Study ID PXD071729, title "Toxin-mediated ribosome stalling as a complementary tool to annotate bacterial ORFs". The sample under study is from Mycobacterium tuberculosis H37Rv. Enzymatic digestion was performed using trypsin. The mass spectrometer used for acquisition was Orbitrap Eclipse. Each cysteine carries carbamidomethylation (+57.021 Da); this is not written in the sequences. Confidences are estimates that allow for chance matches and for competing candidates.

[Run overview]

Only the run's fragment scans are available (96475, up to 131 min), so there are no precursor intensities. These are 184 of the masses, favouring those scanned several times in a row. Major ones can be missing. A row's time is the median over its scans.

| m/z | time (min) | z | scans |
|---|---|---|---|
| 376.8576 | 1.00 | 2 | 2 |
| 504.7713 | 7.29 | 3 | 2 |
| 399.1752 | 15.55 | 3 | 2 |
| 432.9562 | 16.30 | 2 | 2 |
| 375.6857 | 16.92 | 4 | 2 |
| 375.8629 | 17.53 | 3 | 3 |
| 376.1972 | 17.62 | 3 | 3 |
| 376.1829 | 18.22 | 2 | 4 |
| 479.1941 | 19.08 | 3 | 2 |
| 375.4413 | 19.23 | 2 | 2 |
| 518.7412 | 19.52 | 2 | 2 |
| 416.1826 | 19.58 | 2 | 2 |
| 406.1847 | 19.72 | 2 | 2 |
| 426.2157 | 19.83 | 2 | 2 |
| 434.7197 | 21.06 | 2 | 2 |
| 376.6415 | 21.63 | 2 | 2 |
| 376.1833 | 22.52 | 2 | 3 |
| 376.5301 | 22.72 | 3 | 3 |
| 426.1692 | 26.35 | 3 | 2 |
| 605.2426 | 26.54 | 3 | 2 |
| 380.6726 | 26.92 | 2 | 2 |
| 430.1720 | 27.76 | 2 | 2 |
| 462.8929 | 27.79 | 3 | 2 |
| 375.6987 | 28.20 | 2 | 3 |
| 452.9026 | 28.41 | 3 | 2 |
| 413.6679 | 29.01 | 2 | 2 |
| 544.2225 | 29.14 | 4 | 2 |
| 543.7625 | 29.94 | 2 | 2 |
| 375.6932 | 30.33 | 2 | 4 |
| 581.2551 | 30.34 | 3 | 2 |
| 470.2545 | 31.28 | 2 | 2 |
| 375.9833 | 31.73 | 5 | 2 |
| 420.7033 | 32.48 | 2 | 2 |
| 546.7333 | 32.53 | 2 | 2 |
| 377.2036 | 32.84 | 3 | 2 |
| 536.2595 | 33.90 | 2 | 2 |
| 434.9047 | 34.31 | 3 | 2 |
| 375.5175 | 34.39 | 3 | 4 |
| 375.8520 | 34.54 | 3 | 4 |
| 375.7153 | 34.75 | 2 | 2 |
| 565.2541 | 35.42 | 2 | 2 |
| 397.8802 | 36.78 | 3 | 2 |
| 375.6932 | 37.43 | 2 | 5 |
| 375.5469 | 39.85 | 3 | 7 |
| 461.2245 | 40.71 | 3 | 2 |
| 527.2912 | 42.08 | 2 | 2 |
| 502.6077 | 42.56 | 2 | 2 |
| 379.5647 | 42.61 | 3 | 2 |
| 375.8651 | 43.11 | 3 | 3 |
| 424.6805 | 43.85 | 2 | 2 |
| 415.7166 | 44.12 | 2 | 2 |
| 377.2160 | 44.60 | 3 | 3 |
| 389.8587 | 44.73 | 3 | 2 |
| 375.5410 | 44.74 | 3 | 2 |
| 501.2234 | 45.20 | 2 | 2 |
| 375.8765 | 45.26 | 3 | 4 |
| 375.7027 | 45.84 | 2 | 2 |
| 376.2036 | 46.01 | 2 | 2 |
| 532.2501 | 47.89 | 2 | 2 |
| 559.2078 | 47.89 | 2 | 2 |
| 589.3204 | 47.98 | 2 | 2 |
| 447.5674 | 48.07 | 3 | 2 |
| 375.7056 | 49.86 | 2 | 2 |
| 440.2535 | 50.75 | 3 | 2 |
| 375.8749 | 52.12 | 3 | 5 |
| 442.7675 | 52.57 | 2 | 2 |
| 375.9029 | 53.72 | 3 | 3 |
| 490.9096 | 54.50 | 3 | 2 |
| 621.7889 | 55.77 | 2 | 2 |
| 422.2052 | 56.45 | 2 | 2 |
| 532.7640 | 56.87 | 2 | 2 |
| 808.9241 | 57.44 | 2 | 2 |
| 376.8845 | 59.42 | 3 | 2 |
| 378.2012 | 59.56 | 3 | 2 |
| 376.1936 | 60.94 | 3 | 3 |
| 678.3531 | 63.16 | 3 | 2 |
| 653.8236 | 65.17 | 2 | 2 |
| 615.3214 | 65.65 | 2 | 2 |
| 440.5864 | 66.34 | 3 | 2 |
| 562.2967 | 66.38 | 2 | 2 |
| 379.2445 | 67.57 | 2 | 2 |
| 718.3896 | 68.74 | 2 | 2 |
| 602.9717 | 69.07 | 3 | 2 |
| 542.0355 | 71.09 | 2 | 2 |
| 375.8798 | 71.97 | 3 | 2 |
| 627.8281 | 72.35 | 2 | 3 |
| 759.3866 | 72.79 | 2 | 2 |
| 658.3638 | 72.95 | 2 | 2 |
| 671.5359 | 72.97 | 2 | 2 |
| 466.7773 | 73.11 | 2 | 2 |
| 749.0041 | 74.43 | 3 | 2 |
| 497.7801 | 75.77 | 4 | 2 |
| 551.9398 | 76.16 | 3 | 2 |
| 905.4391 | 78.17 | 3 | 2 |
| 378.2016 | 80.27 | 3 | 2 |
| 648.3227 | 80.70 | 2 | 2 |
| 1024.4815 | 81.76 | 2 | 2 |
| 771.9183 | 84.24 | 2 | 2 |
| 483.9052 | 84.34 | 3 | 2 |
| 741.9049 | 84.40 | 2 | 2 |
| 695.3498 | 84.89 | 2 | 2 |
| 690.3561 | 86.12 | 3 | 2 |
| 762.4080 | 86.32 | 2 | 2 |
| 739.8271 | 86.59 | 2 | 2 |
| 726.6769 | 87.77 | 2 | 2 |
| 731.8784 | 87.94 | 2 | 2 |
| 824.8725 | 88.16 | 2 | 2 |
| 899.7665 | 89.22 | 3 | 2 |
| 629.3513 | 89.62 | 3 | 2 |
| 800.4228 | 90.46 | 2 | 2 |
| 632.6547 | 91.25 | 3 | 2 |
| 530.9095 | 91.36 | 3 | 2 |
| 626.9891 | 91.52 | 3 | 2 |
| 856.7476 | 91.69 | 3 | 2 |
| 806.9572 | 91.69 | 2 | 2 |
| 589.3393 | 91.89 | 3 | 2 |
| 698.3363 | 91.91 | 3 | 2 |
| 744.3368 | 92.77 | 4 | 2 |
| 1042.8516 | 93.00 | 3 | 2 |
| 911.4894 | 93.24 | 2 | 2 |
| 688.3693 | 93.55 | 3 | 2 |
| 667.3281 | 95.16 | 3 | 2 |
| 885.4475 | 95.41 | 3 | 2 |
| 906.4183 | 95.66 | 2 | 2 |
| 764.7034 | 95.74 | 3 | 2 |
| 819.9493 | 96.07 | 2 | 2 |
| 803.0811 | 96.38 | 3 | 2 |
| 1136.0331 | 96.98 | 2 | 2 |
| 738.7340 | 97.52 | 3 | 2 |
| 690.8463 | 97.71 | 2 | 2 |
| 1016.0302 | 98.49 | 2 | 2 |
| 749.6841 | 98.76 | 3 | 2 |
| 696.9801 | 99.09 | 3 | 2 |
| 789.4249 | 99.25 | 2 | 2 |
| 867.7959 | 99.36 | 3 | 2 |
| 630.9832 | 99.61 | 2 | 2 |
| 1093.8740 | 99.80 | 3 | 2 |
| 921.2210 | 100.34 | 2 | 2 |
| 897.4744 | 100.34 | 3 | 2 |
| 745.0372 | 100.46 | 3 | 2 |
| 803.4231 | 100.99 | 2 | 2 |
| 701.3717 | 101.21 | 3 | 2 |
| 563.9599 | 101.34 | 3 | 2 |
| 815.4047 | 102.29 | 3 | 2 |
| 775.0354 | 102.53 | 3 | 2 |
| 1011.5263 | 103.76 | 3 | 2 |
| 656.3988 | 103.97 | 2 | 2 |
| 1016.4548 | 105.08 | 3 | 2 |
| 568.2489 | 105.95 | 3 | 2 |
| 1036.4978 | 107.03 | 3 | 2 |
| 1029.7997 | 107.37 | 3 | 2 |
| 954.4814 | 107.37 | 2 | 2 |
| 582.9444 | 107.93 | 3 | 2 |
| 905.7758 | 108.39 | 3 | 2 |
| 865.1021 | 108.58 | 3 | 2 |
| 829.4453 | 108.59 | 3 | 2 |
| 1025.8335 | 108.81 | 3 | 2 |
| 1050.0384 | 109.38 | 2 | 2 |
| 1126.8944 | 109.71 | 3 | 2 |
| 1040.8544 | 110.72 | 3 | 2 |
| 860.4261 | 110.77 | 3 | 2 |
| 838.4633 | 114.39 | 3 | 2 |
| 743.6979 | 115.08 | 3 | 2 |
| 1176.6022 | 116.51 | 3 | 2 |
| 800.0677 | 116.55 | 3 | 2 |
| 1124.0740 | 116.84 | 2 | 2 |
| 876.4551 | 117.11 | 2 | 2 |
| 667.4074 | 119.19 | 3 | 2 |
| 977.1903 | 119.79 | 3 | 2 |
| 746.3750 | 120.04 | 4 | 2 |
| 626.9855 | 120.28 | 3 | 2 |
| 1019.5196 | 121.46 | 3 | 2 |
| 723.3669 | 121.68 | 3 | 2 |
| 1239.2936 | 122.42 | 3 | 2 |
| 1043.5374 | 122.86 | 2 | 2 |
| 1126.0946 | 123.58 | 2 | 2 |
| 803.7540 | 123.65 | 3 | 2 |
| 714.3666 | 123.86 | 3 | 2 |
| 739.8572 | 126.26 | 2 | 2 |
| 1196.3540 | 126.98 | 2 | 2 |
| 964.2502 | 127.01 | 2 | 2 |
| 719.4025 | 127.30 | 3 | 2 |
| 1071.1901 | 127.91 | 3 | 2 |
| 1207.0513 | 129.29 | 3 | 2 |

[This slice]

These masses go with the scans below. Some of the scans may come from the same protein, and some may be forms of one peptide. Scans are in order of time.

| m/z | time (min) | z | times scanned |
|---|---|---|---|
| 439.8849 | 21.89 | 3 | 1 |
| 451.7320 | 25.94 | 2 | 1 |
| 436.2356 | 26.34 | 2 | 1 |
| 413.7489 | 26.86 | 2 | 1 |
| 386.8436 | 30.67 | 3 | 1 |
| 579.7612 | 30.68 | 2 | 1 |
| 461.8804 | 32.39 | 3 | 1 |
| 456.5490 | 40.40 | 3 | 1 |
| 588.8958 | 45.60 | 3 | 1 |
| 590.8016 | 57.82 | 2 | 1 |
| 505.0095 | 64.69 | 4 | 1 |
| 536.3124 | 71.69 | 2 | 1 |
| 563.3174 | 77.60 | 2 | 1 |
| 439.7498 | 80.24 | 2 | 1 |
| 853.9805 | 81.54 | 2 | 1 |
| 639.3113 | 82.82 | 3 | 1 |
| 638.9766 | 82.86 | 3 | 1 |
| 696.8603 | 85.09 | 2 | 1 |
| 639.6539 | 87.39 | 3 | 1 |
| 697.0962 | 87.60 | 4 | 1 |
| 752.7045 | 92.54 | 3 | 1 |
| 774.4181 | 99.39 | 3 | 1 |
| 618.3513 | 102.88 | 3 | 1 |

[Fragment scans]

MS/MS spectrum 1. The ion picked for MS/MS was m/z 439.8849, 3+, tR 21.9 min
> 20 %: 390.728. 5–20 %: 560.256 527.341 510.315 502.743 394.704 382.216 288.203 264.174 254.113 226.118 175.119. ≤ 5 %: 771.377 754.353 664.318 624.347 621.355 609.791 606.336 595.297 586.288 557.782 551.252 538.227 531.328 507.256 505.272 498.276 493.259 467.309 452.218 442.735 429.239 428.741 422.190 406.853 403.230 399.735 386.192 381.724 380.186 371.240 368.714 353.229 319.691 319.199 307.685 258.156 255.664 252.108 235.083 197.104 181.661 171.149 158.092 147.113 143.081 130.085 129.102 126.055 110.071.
Peak assignments: [(158.09, "y1-NH3"), (171.15, "a2"), (175.12, "y1"), (258.16, "y4^2"), (386.19, "y7-NH3^2"), (394.70, "y7^2"), (452.22, "y8^2"), (498.28, "y4-NH3"), (502.74, "y9^2"), (551.25, "y10-H2O^2"), (560.26, "y10^2"), (609.79, "y11^2"), (771.38, "y7-NH3")]
Call: VVDTDGSEPSRR
Estimated confidence: 0.99
Could also be: none in contention

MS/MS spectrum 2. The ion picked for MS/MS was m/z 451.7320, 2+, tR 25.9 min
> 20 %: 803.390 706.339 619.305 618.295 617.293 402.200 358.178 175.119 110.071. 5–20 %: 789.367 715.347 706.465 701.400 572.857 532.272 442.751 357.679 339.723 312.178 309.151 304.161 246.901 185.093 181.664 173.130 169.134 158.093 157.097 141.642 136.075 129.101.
Peak assignments: [(157.10, "int PS-CO"), (158.09, "y1-NH3"), (169.13, "a2"), (175.12, "y1"), (185.09, "int PS"), (304.16, "y2"), (402.20, "y7^2"), (532.27, "y4"), (619.31, "y5"), (706.34, "y6"), (803.39, "y7")]
Call: VPSSEVER
Estimated confidence: 0.98
Could also be: none in contention

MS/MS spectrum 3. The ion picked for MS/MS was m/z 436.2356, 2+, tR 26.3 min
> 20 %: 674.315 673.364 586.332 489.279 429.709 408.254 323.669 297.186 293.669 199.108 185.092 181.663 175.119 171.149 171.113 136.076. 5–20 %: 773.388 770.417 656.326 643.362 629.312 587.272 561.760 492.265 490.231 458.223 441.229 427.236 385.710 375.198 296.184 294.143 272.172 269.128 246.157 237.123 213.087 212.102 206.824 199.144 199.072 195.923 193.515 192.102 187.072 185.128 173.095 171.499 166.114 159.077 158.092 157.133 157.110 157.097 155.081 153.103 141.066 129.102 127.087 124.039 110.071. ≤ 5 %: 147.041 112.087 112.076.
Peak assignments: [(112.09, "immonium R-NH3"), (157.11, "y1-H2O"), (158.09, "y1-NH3"), (171.11, "a2"), (175.12, "y1"), (199.11, "b2"), (293.67, "y5^2"), (385.71, "y7^2"), (489.28, "y4"), (586.33, "y5"), (673.36, "y6"), (770.42, "y7")]
Call: TPSPNTVR
Estimated confidence: 0.99
Could also be: none in contention

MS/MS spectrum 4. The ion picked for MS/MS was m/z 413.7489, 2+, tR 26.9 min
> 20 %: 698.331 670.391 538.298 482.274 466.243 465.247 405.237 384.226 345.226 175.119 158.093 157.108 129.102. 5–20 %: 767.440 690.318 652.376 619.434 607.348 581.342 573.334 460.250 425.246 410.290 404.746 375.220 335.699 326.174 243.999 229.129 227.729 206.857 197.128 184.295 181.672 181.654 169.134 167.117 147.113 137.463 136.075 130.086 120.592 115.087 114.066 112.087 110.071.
Peak assignments: [(112.09, "immonium R-NH3"), (157.11, "y1-H2O"), (158.09, "y1-NH3"), (175.12, "y1"), (229.13, "y2-NH3"), (326.17, "int PID"), (335.70, "y6^2"), (345.23, "y3"), (404.75, "p-H2O^2"), (405.24, "p-NH3^2"), (460.25, "y4"), (465.25, "b4-NH3"), (482.27, "b4"), (573.33, "y5"), (581.34, "b5"), (652.38, "b6"), (670.39, "y6")]
Call: RPIDVAR
Estimated confidence: 0.95
Could also be: none in contention

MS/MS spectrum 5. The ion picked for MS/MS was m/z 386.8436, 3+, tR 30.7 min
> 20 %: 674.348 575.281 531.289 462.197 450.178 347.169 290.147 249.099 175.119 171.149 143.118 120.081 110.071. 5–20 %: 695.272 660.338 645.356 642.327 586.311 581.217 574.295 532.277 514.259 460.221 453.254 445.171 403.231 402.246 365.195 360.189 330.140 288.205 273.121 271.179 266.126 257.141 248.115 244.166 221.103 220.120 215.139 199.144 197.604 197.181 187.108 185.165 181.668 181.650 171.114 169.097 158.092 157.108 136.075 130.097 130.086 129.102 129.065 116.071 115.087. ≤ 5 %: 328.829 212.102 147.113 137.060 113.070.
Peak assignments: [(110.07, "immonium H"), (157.11, "y1-H2O"), (158.09, "y1-NH3"), (175.12, "y1"), (248.12, "b2-H2O"), (249.10, "b2-NH3"), (266.13, "b2"), (273.12, "y2-NH3"), (290.15, "y2"), (365.20, "b3"), (450.18, "y3"), (581.22, "y4")]
Call: QHVVNMCDR
Estimated confidence: 0.99
Could also be: none in contention
Further peaks fit a co-eluting peptide: VVIDGDR (2+), giving b2 199.14, y3 347.17, y4 462.20, y5 575.28, y6 674.35

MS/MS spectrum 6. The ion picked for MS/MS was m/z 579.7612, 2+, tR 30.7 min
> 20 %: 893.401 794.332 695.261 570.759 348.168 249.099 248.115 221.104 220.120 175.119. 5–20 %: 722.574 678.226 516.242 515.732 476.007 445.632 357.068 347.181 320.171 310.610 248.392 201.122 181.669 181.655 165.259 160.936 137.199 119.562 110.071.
Peak assignments: [(110.07, "immonium H"), (175.12, "y1"), (248.12, "b2-H2O"), (249.10, "b2-NH3"), (347.18, "b3-H2O"), (348.17, "b3-NH3"), (515.73, "y8^2"), (570.76, "p-H2O^2"), (678.23, "y5-NH3"), (695.26, "y5"), (794.33, "y6"), (893.40, "y7")]
Call: QHVVNMCDR
Estimated confidence: 0.99
Could also be: none in contention

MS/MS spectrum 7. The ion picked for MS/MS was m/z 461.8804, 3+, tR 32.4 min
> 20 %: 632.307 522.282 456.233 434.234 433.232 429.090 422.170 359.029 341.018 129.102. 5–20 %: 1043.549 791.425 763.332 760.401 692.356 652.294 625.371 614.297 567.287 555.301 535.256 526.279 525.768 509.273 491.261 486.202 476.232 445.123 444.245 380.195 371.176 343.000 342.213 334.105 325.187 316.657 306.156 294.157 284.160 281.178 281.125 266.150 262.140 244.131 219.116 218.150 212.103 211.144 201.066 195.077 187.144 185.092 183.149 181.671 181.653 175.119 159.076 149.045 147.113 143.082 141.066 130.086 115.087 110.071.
Peak assignments: [(110.07, "immonium H"), (159.08, "a2"), (175.12, "y1"), (334.11, "b3"), (456.23, "y4"), (476.23, "y8^2"), (525.77, "y9^2"), (555.30, "y5"), (692.36, "y6"), (791.43, "y7")]
Call: GEM(ox)VCVHVGSHR
Estimated confidence: 0.90
Could also be: none in contention
Further peaks fit a co-eluting peptide: KVNPSVKPICDK (3+), giving y1 147.11, y2 262.14, b3 342.21, y3 422.17, y4 535.26, b6 625.37, y5 632.31, y6 760.40, y9 1043.55

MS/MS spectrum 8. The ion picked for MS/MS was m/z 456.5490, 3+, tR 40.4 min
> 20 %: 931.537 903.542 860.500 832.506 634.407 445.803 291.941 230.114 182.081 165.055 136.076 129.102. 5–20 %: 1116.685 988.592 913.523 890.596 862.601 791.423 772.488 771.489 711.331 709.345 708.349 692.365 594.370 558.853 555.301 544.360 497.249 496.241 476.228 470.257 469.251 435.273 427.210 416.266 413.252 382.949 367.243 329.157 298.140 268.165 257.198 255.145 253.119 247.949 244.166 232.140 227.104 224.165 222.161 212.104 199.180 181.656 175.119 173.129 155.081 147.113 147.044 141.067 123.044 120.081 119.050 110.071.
Compared with scan 7, the neutral mass is about 15.99 Da lighter. Shared peaks include that scan's y1, y5, y6, y7 and y8^2.
Peak assignments: [(110.07, "immonium H"), (175.12, "y1"), (476.23, "y8^2"), (555.30, "y5"), (692.37, "y6"), (791.42, "y7")]
Call: GEMVCVHVGSHR
Estimated confidence: 0.90
Could also be: none in contention
Further peaks fit a co-eluting peptide: RGDPAPGGIGAIRK (3+), giving y1 147.11, b3 329.16, b5 497.25, y5 544.36, y8 771.49

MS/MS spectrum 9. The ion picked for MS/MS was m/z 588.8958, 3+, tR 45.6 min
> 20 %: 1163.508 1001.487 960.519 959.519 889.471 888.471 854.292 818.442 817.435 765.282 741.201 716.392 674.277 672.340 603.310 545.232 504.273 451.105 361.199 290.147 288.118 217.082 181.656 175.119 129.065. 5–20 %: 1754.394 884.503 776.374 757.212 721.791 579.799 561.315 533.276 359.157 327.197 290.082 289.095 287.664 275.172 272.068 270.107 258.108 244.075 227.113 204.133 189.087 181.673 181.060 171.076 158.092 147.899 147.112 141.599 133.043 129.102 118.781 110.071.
Peak assignments: no assignments
Call: no reliable match

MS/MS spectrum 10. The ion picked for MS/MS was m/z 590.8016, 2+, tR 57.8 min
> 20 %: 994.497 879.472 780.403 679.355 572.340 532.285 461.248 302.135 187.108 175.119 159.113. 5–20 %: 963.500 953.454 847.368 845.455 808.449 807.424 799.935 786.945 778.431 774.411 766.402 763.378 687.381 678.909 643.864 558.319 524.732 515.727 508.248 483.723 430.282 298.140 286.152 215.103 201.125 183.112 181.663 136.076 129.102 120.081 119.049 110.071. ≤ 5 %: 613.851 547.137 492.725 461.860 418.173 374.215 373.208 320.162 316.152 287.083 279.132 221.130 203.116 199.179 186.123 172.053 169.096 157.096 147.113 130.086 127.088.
Peak assignments: [(120.08, "immonium F"), (159.11, "a2"), (169.10, "b2-H2O"), (175.12, "y1"), (183.11, "int VT-H2O"), (187.11, "b2"), (201.13, "int VT"), (215.10, "int VD"), (286.15, "y2-NH3"), (298.14, "int DVT-H2O"), (302.14, "b3"), (316.15, "int DVT"), (320.16, "int TFA"), (374.22, "y3"), (461.25, "y4"), (532.29, "y5"), (679.36, "y6"), (763.38, "y7-NH3"), (780.40, "y7"), (879.47, "y8"), (994.50, "y9")]
Call: SVDVTFASAQR
Estimated confidence: 0.99
Could also be: none in contention

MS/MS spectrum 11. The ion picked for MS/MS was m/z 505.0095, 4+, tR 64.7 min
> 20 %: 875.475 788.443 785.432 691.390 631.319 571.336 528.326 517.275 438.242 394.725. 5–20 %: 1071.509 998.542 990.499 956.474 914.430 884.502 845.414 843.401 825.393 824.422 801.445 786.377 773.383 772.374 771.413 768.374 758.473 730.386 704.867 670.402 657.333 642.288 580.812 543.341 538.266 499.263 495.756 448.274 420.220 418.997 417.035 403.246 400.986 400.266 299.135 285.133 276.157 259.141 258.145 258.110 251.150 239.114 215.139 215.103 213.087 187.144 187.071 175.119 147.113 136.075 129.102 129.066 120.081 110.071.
Peak assignments: [(110.07, "immonium H"), (120.08, "immonium F"), (129.07, "b2"), (129.10, "y1-H2O"), (136.08, "immonium Y"), (147.11, "y1"), (187.07, "int GE"), (187.14, "int IT-CO"), (215.14, "int IT"), (239.11, "int TH"), (258.11, "b3"), (285.13, "int HF"), (394.73, "y6^2"), (400.27, "y3"), (438.24, "y7^2"), (495.76, "y8^2"), (499.26, "int ITHF"), (528.33, "y4"), (580.81, "y10^2"), (691.39, "y5"), (704.87, "y12^2"), (771.41, "y6-NH3"), (773.38, "y13^2"), (788.44, "y6"), (875.48, "y7"), (914.43, "b9"), (990.50, "y8")]
Call: AGEITHFTGIDSPYQRPK
Estimated confidence: 0.99
Could also be: none in contention
Further peaks fit a co-eluting peptide: RVFPAVDVNPSGTR (3+), giving y1 175.12, b3 403.25, y4 420.22, y5 517.28, b5 571.34, y6 631.32, b6 670.40, y7 730.39, b7 785.43, y8 845.41, b8 884.50, b9 998.54

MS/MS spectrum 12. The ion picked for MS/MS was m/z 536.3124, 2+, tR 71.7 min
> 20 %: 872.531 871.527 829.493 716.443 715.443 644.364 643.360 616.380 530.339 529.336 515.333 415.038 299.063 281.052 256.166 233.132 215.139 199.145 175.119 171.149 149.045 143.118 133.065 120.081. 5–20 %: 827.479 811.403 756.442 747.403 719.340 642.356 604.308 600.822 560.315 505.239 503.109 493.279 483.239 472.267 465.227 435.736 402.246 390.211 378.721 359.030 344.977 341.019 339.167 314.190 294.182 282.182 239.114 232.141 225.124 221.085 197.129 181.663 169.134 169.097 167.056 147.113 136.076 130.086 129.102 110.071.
Peak assignments: [(175.12, "y1"), (215.14, "a2"), (225.12, "b2-H2O"), (339.17, "b3-H2O"), (402.25, "y3"), (515.33, "y4"), (616.38, "y5"), (715.44, "y6"), (829.49, "y7")]
Call: ELNVTLINR
Estimated confidence: 0.99
Could also be: none in contention

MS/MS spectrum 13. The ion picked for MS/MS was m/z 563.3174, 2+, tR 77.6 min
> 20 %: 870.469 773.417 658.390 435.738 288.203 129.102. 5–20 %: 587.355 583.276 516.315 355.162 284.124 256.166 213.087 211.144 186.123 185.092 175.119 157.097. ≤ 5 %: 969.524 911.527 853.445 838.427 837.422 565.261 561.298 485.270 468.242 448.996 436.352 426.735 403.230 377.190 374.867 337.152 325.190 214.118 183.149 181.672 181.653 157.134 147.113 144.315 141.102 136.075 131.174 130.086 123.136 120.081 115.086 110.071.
Peak assignments: [(129.10, "a2"), (157.10, "b2"), (175.12, "y1"), (185.09, "int PD-CO"), (213.09, "int PD"), (256.17, "b3"), (284.12, "int PDA"), (288.20, "y2"), (355.16, "int PDAA"), (403.23, "y3"), (426.74, "y8-H2O^2"), (435.74, "y8^2"), (468.24, "b5"), (485.27, "y9^2"), (516.32, "y4"), (583.28, "int PDAAID"), (587.36, "y5"), (658.39, "y6"), (773.42, "y7"), (838.43, "b9"), (853.45, "y8-NH3"), (870.47, "y8")]
Call: GVVPDAAIDLR
Estimated confidence: 0.99
Could also be: none in contention

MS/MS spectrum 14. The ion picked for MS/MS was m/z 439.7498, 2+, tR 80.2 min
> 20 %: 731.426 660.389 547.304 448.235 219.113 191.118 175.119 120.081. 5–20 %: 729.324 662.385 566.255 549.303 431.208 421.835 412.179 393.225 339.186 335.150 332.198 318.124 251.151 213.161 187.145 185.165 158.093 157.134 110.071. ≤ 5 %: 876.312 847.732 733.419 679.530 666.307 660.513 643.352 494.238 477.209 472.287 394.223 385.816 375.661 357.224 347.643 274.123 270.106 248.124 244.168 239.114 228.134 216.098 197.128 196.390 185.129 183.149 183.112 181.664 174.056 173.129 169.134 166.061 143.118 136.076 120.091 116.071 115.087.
Peak assignments: [(120.08, "immonium F"), (157.13, "int AL-CO"), (158.09, "y1-NH3"), (175.12, "y1"), (185.13, "int AL"), (185.17, "int LV-CO"), (191.12, "a2"), (213.16, "int LV"), (219.11, "b2"), (274.12, "int LC"), (318.12, "y2-NH3"), (332.20, "b3"), (335.15, "y2"), (431.21, "y3-NH3"), (448.24, "y3"), (547.30, "y4"), (660.39, "y5"), (731.43, "y6")]
Call: FALVLCR
Estimated confidence: 0.99
Could also be: none in contention

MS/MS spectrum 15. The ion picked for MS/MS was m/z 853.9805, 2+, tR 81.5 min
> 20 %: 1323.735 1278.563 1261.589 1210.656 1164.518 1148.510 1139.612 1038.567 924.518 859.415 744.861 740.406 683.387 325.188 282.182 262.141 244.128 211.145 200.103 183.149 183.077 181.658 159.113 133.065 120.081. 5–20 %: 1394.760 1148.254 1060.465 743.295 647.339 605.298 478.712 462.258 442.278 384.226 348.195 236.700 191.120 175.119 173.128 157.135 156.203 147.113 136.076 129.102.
Peak assignments: [(175.12, "y1"), (183.08, "b2-NH3"), (200.10, "b2"), (325.19, "int LGPG"), (384.23, "b4"), (442.28, "y4"), (683.39, "y7"), (740.41, "y8"), (924.52, "y10"), (1038.57, "y11"), (1139.61, "y12"), (1210.66, "y13"), (1323.74, "y14"), (1394.76, "y15")]
Call: AQIALATNALGPGSPVAR
Estimated confidence: 0.99
Could also be: none in contention

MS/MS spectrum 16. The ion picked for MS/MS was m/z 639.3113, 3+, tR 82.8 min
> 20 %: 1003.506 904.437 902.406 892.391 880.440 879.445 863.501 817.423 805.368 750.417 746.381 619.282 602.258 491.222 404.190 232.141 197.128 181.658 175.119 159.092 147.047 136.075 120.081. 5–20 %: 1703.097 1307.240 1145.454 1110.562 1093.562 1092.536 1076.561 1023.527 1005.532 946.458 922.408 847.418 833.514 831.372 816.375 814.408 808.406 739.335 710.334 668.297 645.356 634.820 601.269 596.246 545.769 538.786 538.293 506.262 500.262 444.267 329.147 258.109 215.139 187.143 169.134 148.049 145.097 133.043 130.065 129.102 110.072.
Peak assignments: [(110.07, "immonium H"), (133.04, "immonium C(cam)"), (159.09, "immonium W"), (175.12, "y1"), (187.14, "a2"), (197.13, "b2-H2O"), (215.14, "b2"), (232.14, "y2"), (404.19, "y4"), (491.22, "y5"), (601.27, "y6-H2O"), (602.26, "y6-NH3"), (619.28, "y6"), (750.42, "b7"), (805.37, "y7"), (863.50, "b8"), (892.39, "y8"), (1023.53, "b9"), (1110.56, "b10")]
Call: LTLVHADLCSWQSGDGR selected as M+1
Estimated confidence: 0.99
Could also be: none in contention

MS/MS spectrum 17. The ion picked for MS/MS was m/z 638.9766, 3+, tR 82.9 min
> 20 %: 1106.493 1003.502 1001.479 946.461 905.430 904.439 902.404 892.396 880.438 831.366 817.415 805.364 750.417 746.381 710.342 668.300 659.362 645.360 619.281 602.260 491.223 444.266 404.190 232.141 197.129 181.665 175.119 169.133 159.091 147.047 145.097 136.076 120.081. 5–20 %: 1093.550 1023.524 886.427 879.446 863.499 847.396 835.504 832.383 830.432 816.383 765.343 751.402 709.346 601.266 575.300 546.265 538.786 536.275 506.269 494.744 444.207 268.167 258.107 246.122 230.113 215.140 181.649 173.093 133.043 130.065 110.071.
Peak assignments: [(110.07, "immonium H"), (133.04, "immonium C(cam)"), (159.09, "immonium W"), (175.12, "y1"), (197.13, "b2-H2O"), (215.14, "b2"), (232.14, "y2"), (404.19, "y4"), (491.22, "y5"), (601.27, "y6-H2O"), (602.26, "y6-NH3"), (619.28, "y6"), (750.42, "b7"), (805.36, "y7"), (835.50, "a8"), (863.50, "b8"), (892.40, "y8"), (1023.52, "b9")]
Call: LTLVHADLCSWQSGDGR
Estimated confidence: 0.99
Could also be: none in contention

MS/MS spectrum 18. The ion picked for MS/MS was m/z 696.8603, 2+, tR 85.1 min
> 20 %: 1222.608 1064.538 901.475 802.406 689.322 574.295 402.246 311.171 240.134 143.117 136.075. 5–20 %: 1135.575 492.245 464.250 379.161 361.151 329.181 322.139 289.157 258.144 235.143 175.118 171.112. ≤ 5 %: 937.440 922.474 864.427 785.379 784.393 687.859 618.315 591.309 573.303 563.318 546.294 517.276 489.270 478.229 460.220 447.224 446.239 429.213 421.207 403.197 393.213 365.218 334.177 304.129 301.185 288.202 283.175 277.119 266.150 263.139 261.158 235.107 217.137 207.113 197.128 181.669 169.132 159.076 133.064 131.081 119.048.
Peak assignments: [(131.08, "int SA-CO"), (136.08, "immonium Y"), (143.12, "a2"), (159.08, "int SA"), (171.11, "b2"), (175.12, "y1"), (207.11, "int AY-CO"), (235.11, "int AY"), (235.14, "int YV-CO"), (240.13, "b3-H2O"), (258.14, "b3"), (263.14, "int YV"), (288.20, "y2"), (301.19, "a4"), (304.13, "int SAY-H2O"), (311.17, "b4-H2O"), (322.14, "int SAY"), (329.18, "b4"), (334.18, "int AYV"), (402.25, "y3"), (421.21, "int SAYV"), (464.25, "a5"), (492.25, "b5"), (517.28, "y4"), (563.32, "a6"), (573.30, "b6-H2O"), (574.30, "y5"), (591.31, "b6"), (687.86, "p-H2O^2"), (689.32, "y6"), (784.39, "y7-H2O"), (785.38, "y7-NH3"), (802.41, "y7"), (901.48, "y8"), (1064.54, "y9"), (1135.58, "y10"), (1222.61, "y11")]
Call: GISAYVLDGDNLR
Estimated confidence: 0.99
Could also be: none in contention

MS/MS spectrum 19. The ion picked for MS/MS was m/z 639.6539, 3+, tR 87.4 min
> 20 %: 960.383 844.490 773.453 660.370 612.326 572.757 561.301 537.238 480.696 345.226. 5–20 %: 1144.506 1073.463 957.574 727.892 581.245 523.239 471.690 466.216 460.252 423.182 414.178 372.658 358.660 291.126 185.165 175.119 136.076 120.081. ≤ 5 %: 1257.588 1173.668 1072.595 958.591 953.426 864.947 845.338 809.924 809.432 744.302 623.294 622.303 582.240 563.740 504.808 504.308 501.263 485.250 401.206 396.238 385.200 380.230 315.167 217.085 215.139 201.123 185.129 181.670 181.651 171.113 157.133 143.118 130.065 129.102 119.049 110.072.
Peak assignments: [(110.07, "immonium H"), (136.08, "immonium Y"), (143.12, "int GL-CO"), (157.13, "int LA-CO"), (171.11, "int GL"), (175.12, "y1"), (185.13, "int LA"), (201.12, "int VT"), (291.13, "b5^2"), (345.23, "y3"), (372.66, "b6^2"), (401.21, "int TDLA"), (414.18, "b7-H2O^2"), (423.18, "b7^2"), (460.25, "y4"), (466.22, "b4"), (471.69, "b8-H2O^2"), (480.70, "b8^2"), (537.24, "b9^2"), (561.30, "y5"), (572.76, "b10^2"), (581.25, "b5"), (660.37, "y6"), (744.30, "b6"), (773.45, "y7"), (844.49, "y8"), (957.57, "y9"), (960.38, "b8"), (1072.60, "y10"), (1073.46, "b9"), (1144.51, "b10"), (1257.59, "b11")]
Call: DRGHDYTDLALVTDGLR
Estimated confidence: 0.99
Could also be: none in contention

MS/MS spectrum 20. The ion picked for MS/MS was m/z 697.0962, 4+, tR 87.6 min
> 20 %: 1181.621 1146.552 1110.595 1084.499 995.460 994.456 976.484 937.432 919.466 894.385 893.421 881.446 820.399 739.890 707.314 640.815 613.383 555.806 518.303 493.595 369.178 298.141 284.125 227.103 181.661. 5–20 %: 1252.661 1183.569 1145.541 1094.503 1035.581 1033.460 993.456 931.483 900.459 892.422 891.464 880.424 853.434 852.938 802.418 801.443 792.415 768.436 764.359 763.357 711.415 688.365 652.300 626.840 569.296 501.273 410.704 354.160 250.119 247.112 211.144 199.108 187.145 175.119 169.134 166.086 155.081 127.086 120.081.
Peak assignments: no assignments
Call: no peptide assigned

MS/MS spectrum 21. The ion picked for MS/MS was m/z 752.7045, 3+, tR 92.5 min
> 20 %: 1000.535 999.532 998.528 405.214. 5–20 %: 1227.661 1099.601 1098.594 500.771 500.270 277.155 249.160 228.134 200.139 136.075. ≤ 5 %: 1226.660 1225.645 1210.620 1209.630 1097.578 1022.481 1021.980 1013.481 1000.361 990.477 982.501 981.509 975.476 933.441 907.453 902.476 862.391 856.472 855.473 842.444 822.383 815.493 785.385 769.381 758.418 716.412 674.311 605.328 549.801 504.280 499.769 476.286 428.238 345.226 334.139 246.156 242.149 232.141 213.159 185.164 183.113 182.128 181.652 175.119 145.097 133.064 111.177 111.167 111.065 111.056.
Peak assignments: [(175.12, "y1"), (185.16, "a2"), (213.16, "b2"), (246.16, "y2"), (674.31, "y6"), (822.38, "y15^2"), (862.39, "y8"), (907.45, "y17^2"), (975.48, "y9"), (1021.98, "y19^2"), (1022.48, "y19^2 isotope")]
Call: VLNDGLDAVM(ox)HVLTSPSEDAR selected as M+1
Estimated confidence: 0.85
Could also be: none in contention

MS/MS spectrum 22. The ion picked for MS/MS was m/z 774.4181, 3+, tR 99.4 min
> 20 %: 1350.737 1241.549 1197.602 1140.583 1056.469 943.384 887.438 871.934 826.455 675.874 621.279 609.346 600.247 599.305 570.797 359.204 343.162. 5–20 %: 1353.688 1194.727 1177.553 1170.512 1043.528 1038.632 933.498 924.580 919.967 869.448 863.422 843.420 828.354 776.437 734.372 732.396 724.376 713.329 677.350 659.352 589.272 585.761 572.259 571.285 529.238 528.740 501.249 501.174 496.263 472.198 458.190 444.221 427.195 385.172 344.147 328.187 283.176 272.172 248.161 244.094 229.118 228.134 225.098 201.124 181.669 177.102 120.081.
Peak assignments: [(201.12, "a2"), (229.12, "b2"), (248.16, "y2"), (328.19, "b3"), (343.16, "int DVQ"), (458.19, "int DVQD"), (675.87, "y13^2"), (732.40, "y7"), (826.46, "y16^2"), (869.45, "y8"), (933.50, "y18^2"), (1350.74, "y13")]
Call: LDVQDVTSIPISALHGDNVVTK
Estimated confidence: 0.90
Could also be: none in contention
Further peaks fit a co-eluting peptide: SHM(ox)EVLDDLNAIGFANGVGPGVYDIHSPR (4+), giving b2 225.10, y2 272.17, y3 359.20, y4 496.26, b4 501.17, b5 600.25, y5 609.35, b6 713.33, y6 724.38, b7 828.35, y7 887.44, b8 943.38, y9 1043.53, b9 1056.47, y10 1140.58, b10 1170.51, y11 1197.60, b11 1241.55, y13 1353.69

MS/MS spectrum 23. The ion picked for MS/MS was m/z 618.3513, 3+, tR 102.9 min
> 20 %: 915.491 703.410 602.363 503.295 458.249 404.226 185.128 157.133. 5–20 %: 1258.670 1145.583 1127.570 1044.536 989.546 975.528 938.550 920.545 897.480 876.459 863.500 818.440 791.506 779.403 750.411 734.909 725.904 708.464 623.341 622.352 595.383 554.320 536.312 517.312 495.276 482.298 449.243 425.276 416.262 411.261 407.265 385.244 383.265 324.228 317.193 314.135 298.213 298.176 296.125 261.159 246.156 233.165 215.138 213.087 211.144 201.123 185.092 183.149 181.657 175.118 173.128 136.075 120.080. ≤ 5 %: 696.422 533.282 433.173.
Peak assignments: [(157.13, "a2"), (173.13, "int LS-CO"), (175.12, "y1"), (183.15, "int PL-CO"), (185.09, "int SP"), (185.13, "b2"), (201.12, "int LS"), (211.14, "int PL"), (213.09, "int PD"), (215.14, "int LT"), (246.16, "y2"), (296.13, "int PDT-H2O"), (298.18, "int LSP"), (298.21, "b3"), (314.14, "int PDT"), (317.19, "y3"), (324.23, "int PLL"), (385.24, "b4"), (404.23, "y4"), (411.26, "int LLSP"), (425.28, "int PLLT"), (449.24, "y9-H2O^2"), (458.25, "y9^2"), (482.30, "b5"), (503.30, "y5"), (554.32, "int PLLTE"), (595.38, "b6"), (602.36, "y6"), (703.41, "y7"), (708.46, "b7"), (725.90, "y14-H2O^2"), (734.91, "y14^2"), (791.51, "b8-H2O"), (818.44, "y8"), (897.48, "y9-H2O"), (915.49, "y9"), (920.55, "b9-H2O"), (938.55, "b9"), (1044.54, "y10"), (1127.57, "y11-H2O"), (1145.58, "y11"), (1258.67, "y12")]
Call: ALLSPLLTEPDTVVSAAR
Estimated confidence: 0.99
Could also be: none in contention

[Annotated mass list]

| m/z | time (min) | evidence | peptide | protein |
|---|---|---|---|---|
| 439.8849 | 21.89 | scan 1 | VVDTDGSEPSRR | Methyltransferase domain-containing protein (O05796) |
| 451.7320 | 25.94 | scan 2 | VPSSEVER | Possible transcriptional regulatory protein (O53807) |
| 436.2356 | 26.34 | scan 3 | TPSPNTVR | cysNC |
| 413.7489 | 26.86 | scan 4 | RPIDVAR | Methyltransferase domain-containing protein (O05796) |
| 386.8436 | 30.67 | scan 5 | QHVVNMCDR | Possible transcriptional regulatory protein (O53807) |
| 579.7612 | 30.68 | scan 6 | QHVVNMCDR | Possible transcriptional regulatory protein (O53807) |
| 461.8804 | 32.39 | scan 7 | GEM(ox)VCVHVGSHR | Possible transcriptional regulatory protein (O53807) |
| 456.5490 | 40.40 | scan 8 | GEMVCVHVGSHR | Possible transcriptional regulatory protein (O53807) |
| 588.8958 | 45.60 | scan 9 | unknown | - |
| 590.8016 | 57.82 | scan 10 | SVDVTFASAQR | lpqR |
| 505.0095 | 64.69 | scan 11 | AGEITHFTGIDSPYQRPK | cysNC |
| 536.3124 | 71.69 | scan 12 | ELNVTLINR | oxyS |
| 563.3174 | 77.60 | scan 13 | GVVPDAAIDLR | lpqR |
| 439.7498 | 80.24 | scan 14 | FALVLCR | Methyltransferase domain-containing protein (O05796) |
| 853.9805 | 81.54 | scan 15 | AQIALATNALGPGSPVAR | oxyS |
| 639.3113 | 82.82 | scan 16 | LTLVHADLCSWQSGDGR selected as M+1 | Methyltransferase domain-containing protein (O05796) |
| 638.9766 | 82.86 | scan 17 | LTLVHADLCSWQSGDGR | Methyltransferase domain-containing protein (O05796) |
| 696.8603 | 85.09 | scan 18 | GISAYVLDGDNLR | cysNC |
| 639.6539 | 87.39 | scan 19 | DRGHDYTDLALVTDGLR | cysNC |
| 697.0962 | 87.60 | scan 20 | unknown | - |
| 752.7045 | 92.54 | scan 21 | VLNDGLDAVM(ox)HVLTSPSEDAR selected as M+1 | Possible transcriptional regulatory protein (O53807) |
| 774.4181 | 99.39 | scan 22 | LDVQDVTSIPISALHGDNVVTK | cysNC |
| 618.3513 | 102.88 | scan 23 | ALLSPLLTEPDTVVSAAR | Possible transcriptional regulatory protein (O53807) |

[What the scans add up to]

- Scans 1, 4, 14, 16 and 17: 4 peptides of Methyltransferase domain-containing protein (Rv3120, O05796). These scans cover residues 98-121, 149-155 and 182-193 of its 200 residues.
- Scans 2, 5, 6, 7, 8, 21 and 23: 5 peptides of Possible transcriptional regulatory protein (Rv0744c, O53807). These scans cover residues 19-39, 41-48, 67-84 and 110-130 of its 168 residues.
- Scans 3, 11, 18, 19 and 22: 5 peptides of Bifunctional enzyme CysN/CysC (cysNC, P9WNM5). These scans cover residues 45-61, 169-190, 422-429, 471-483 and 570-587 of its 614 residues.
- Scans 10 and 13: 2 peptides of D-alanyl-D-alanine dipeptidase (lpqR, O53850). These scans cover residues 71-81 and 164-174 of its 256 residues.
- Scans 12 and 15: 2 peptides of Probable hydrogen peroxide-inducible genes activator (oxyS, L7N677). These scans cover residues 42-50 and 271-288 of its 314 residues.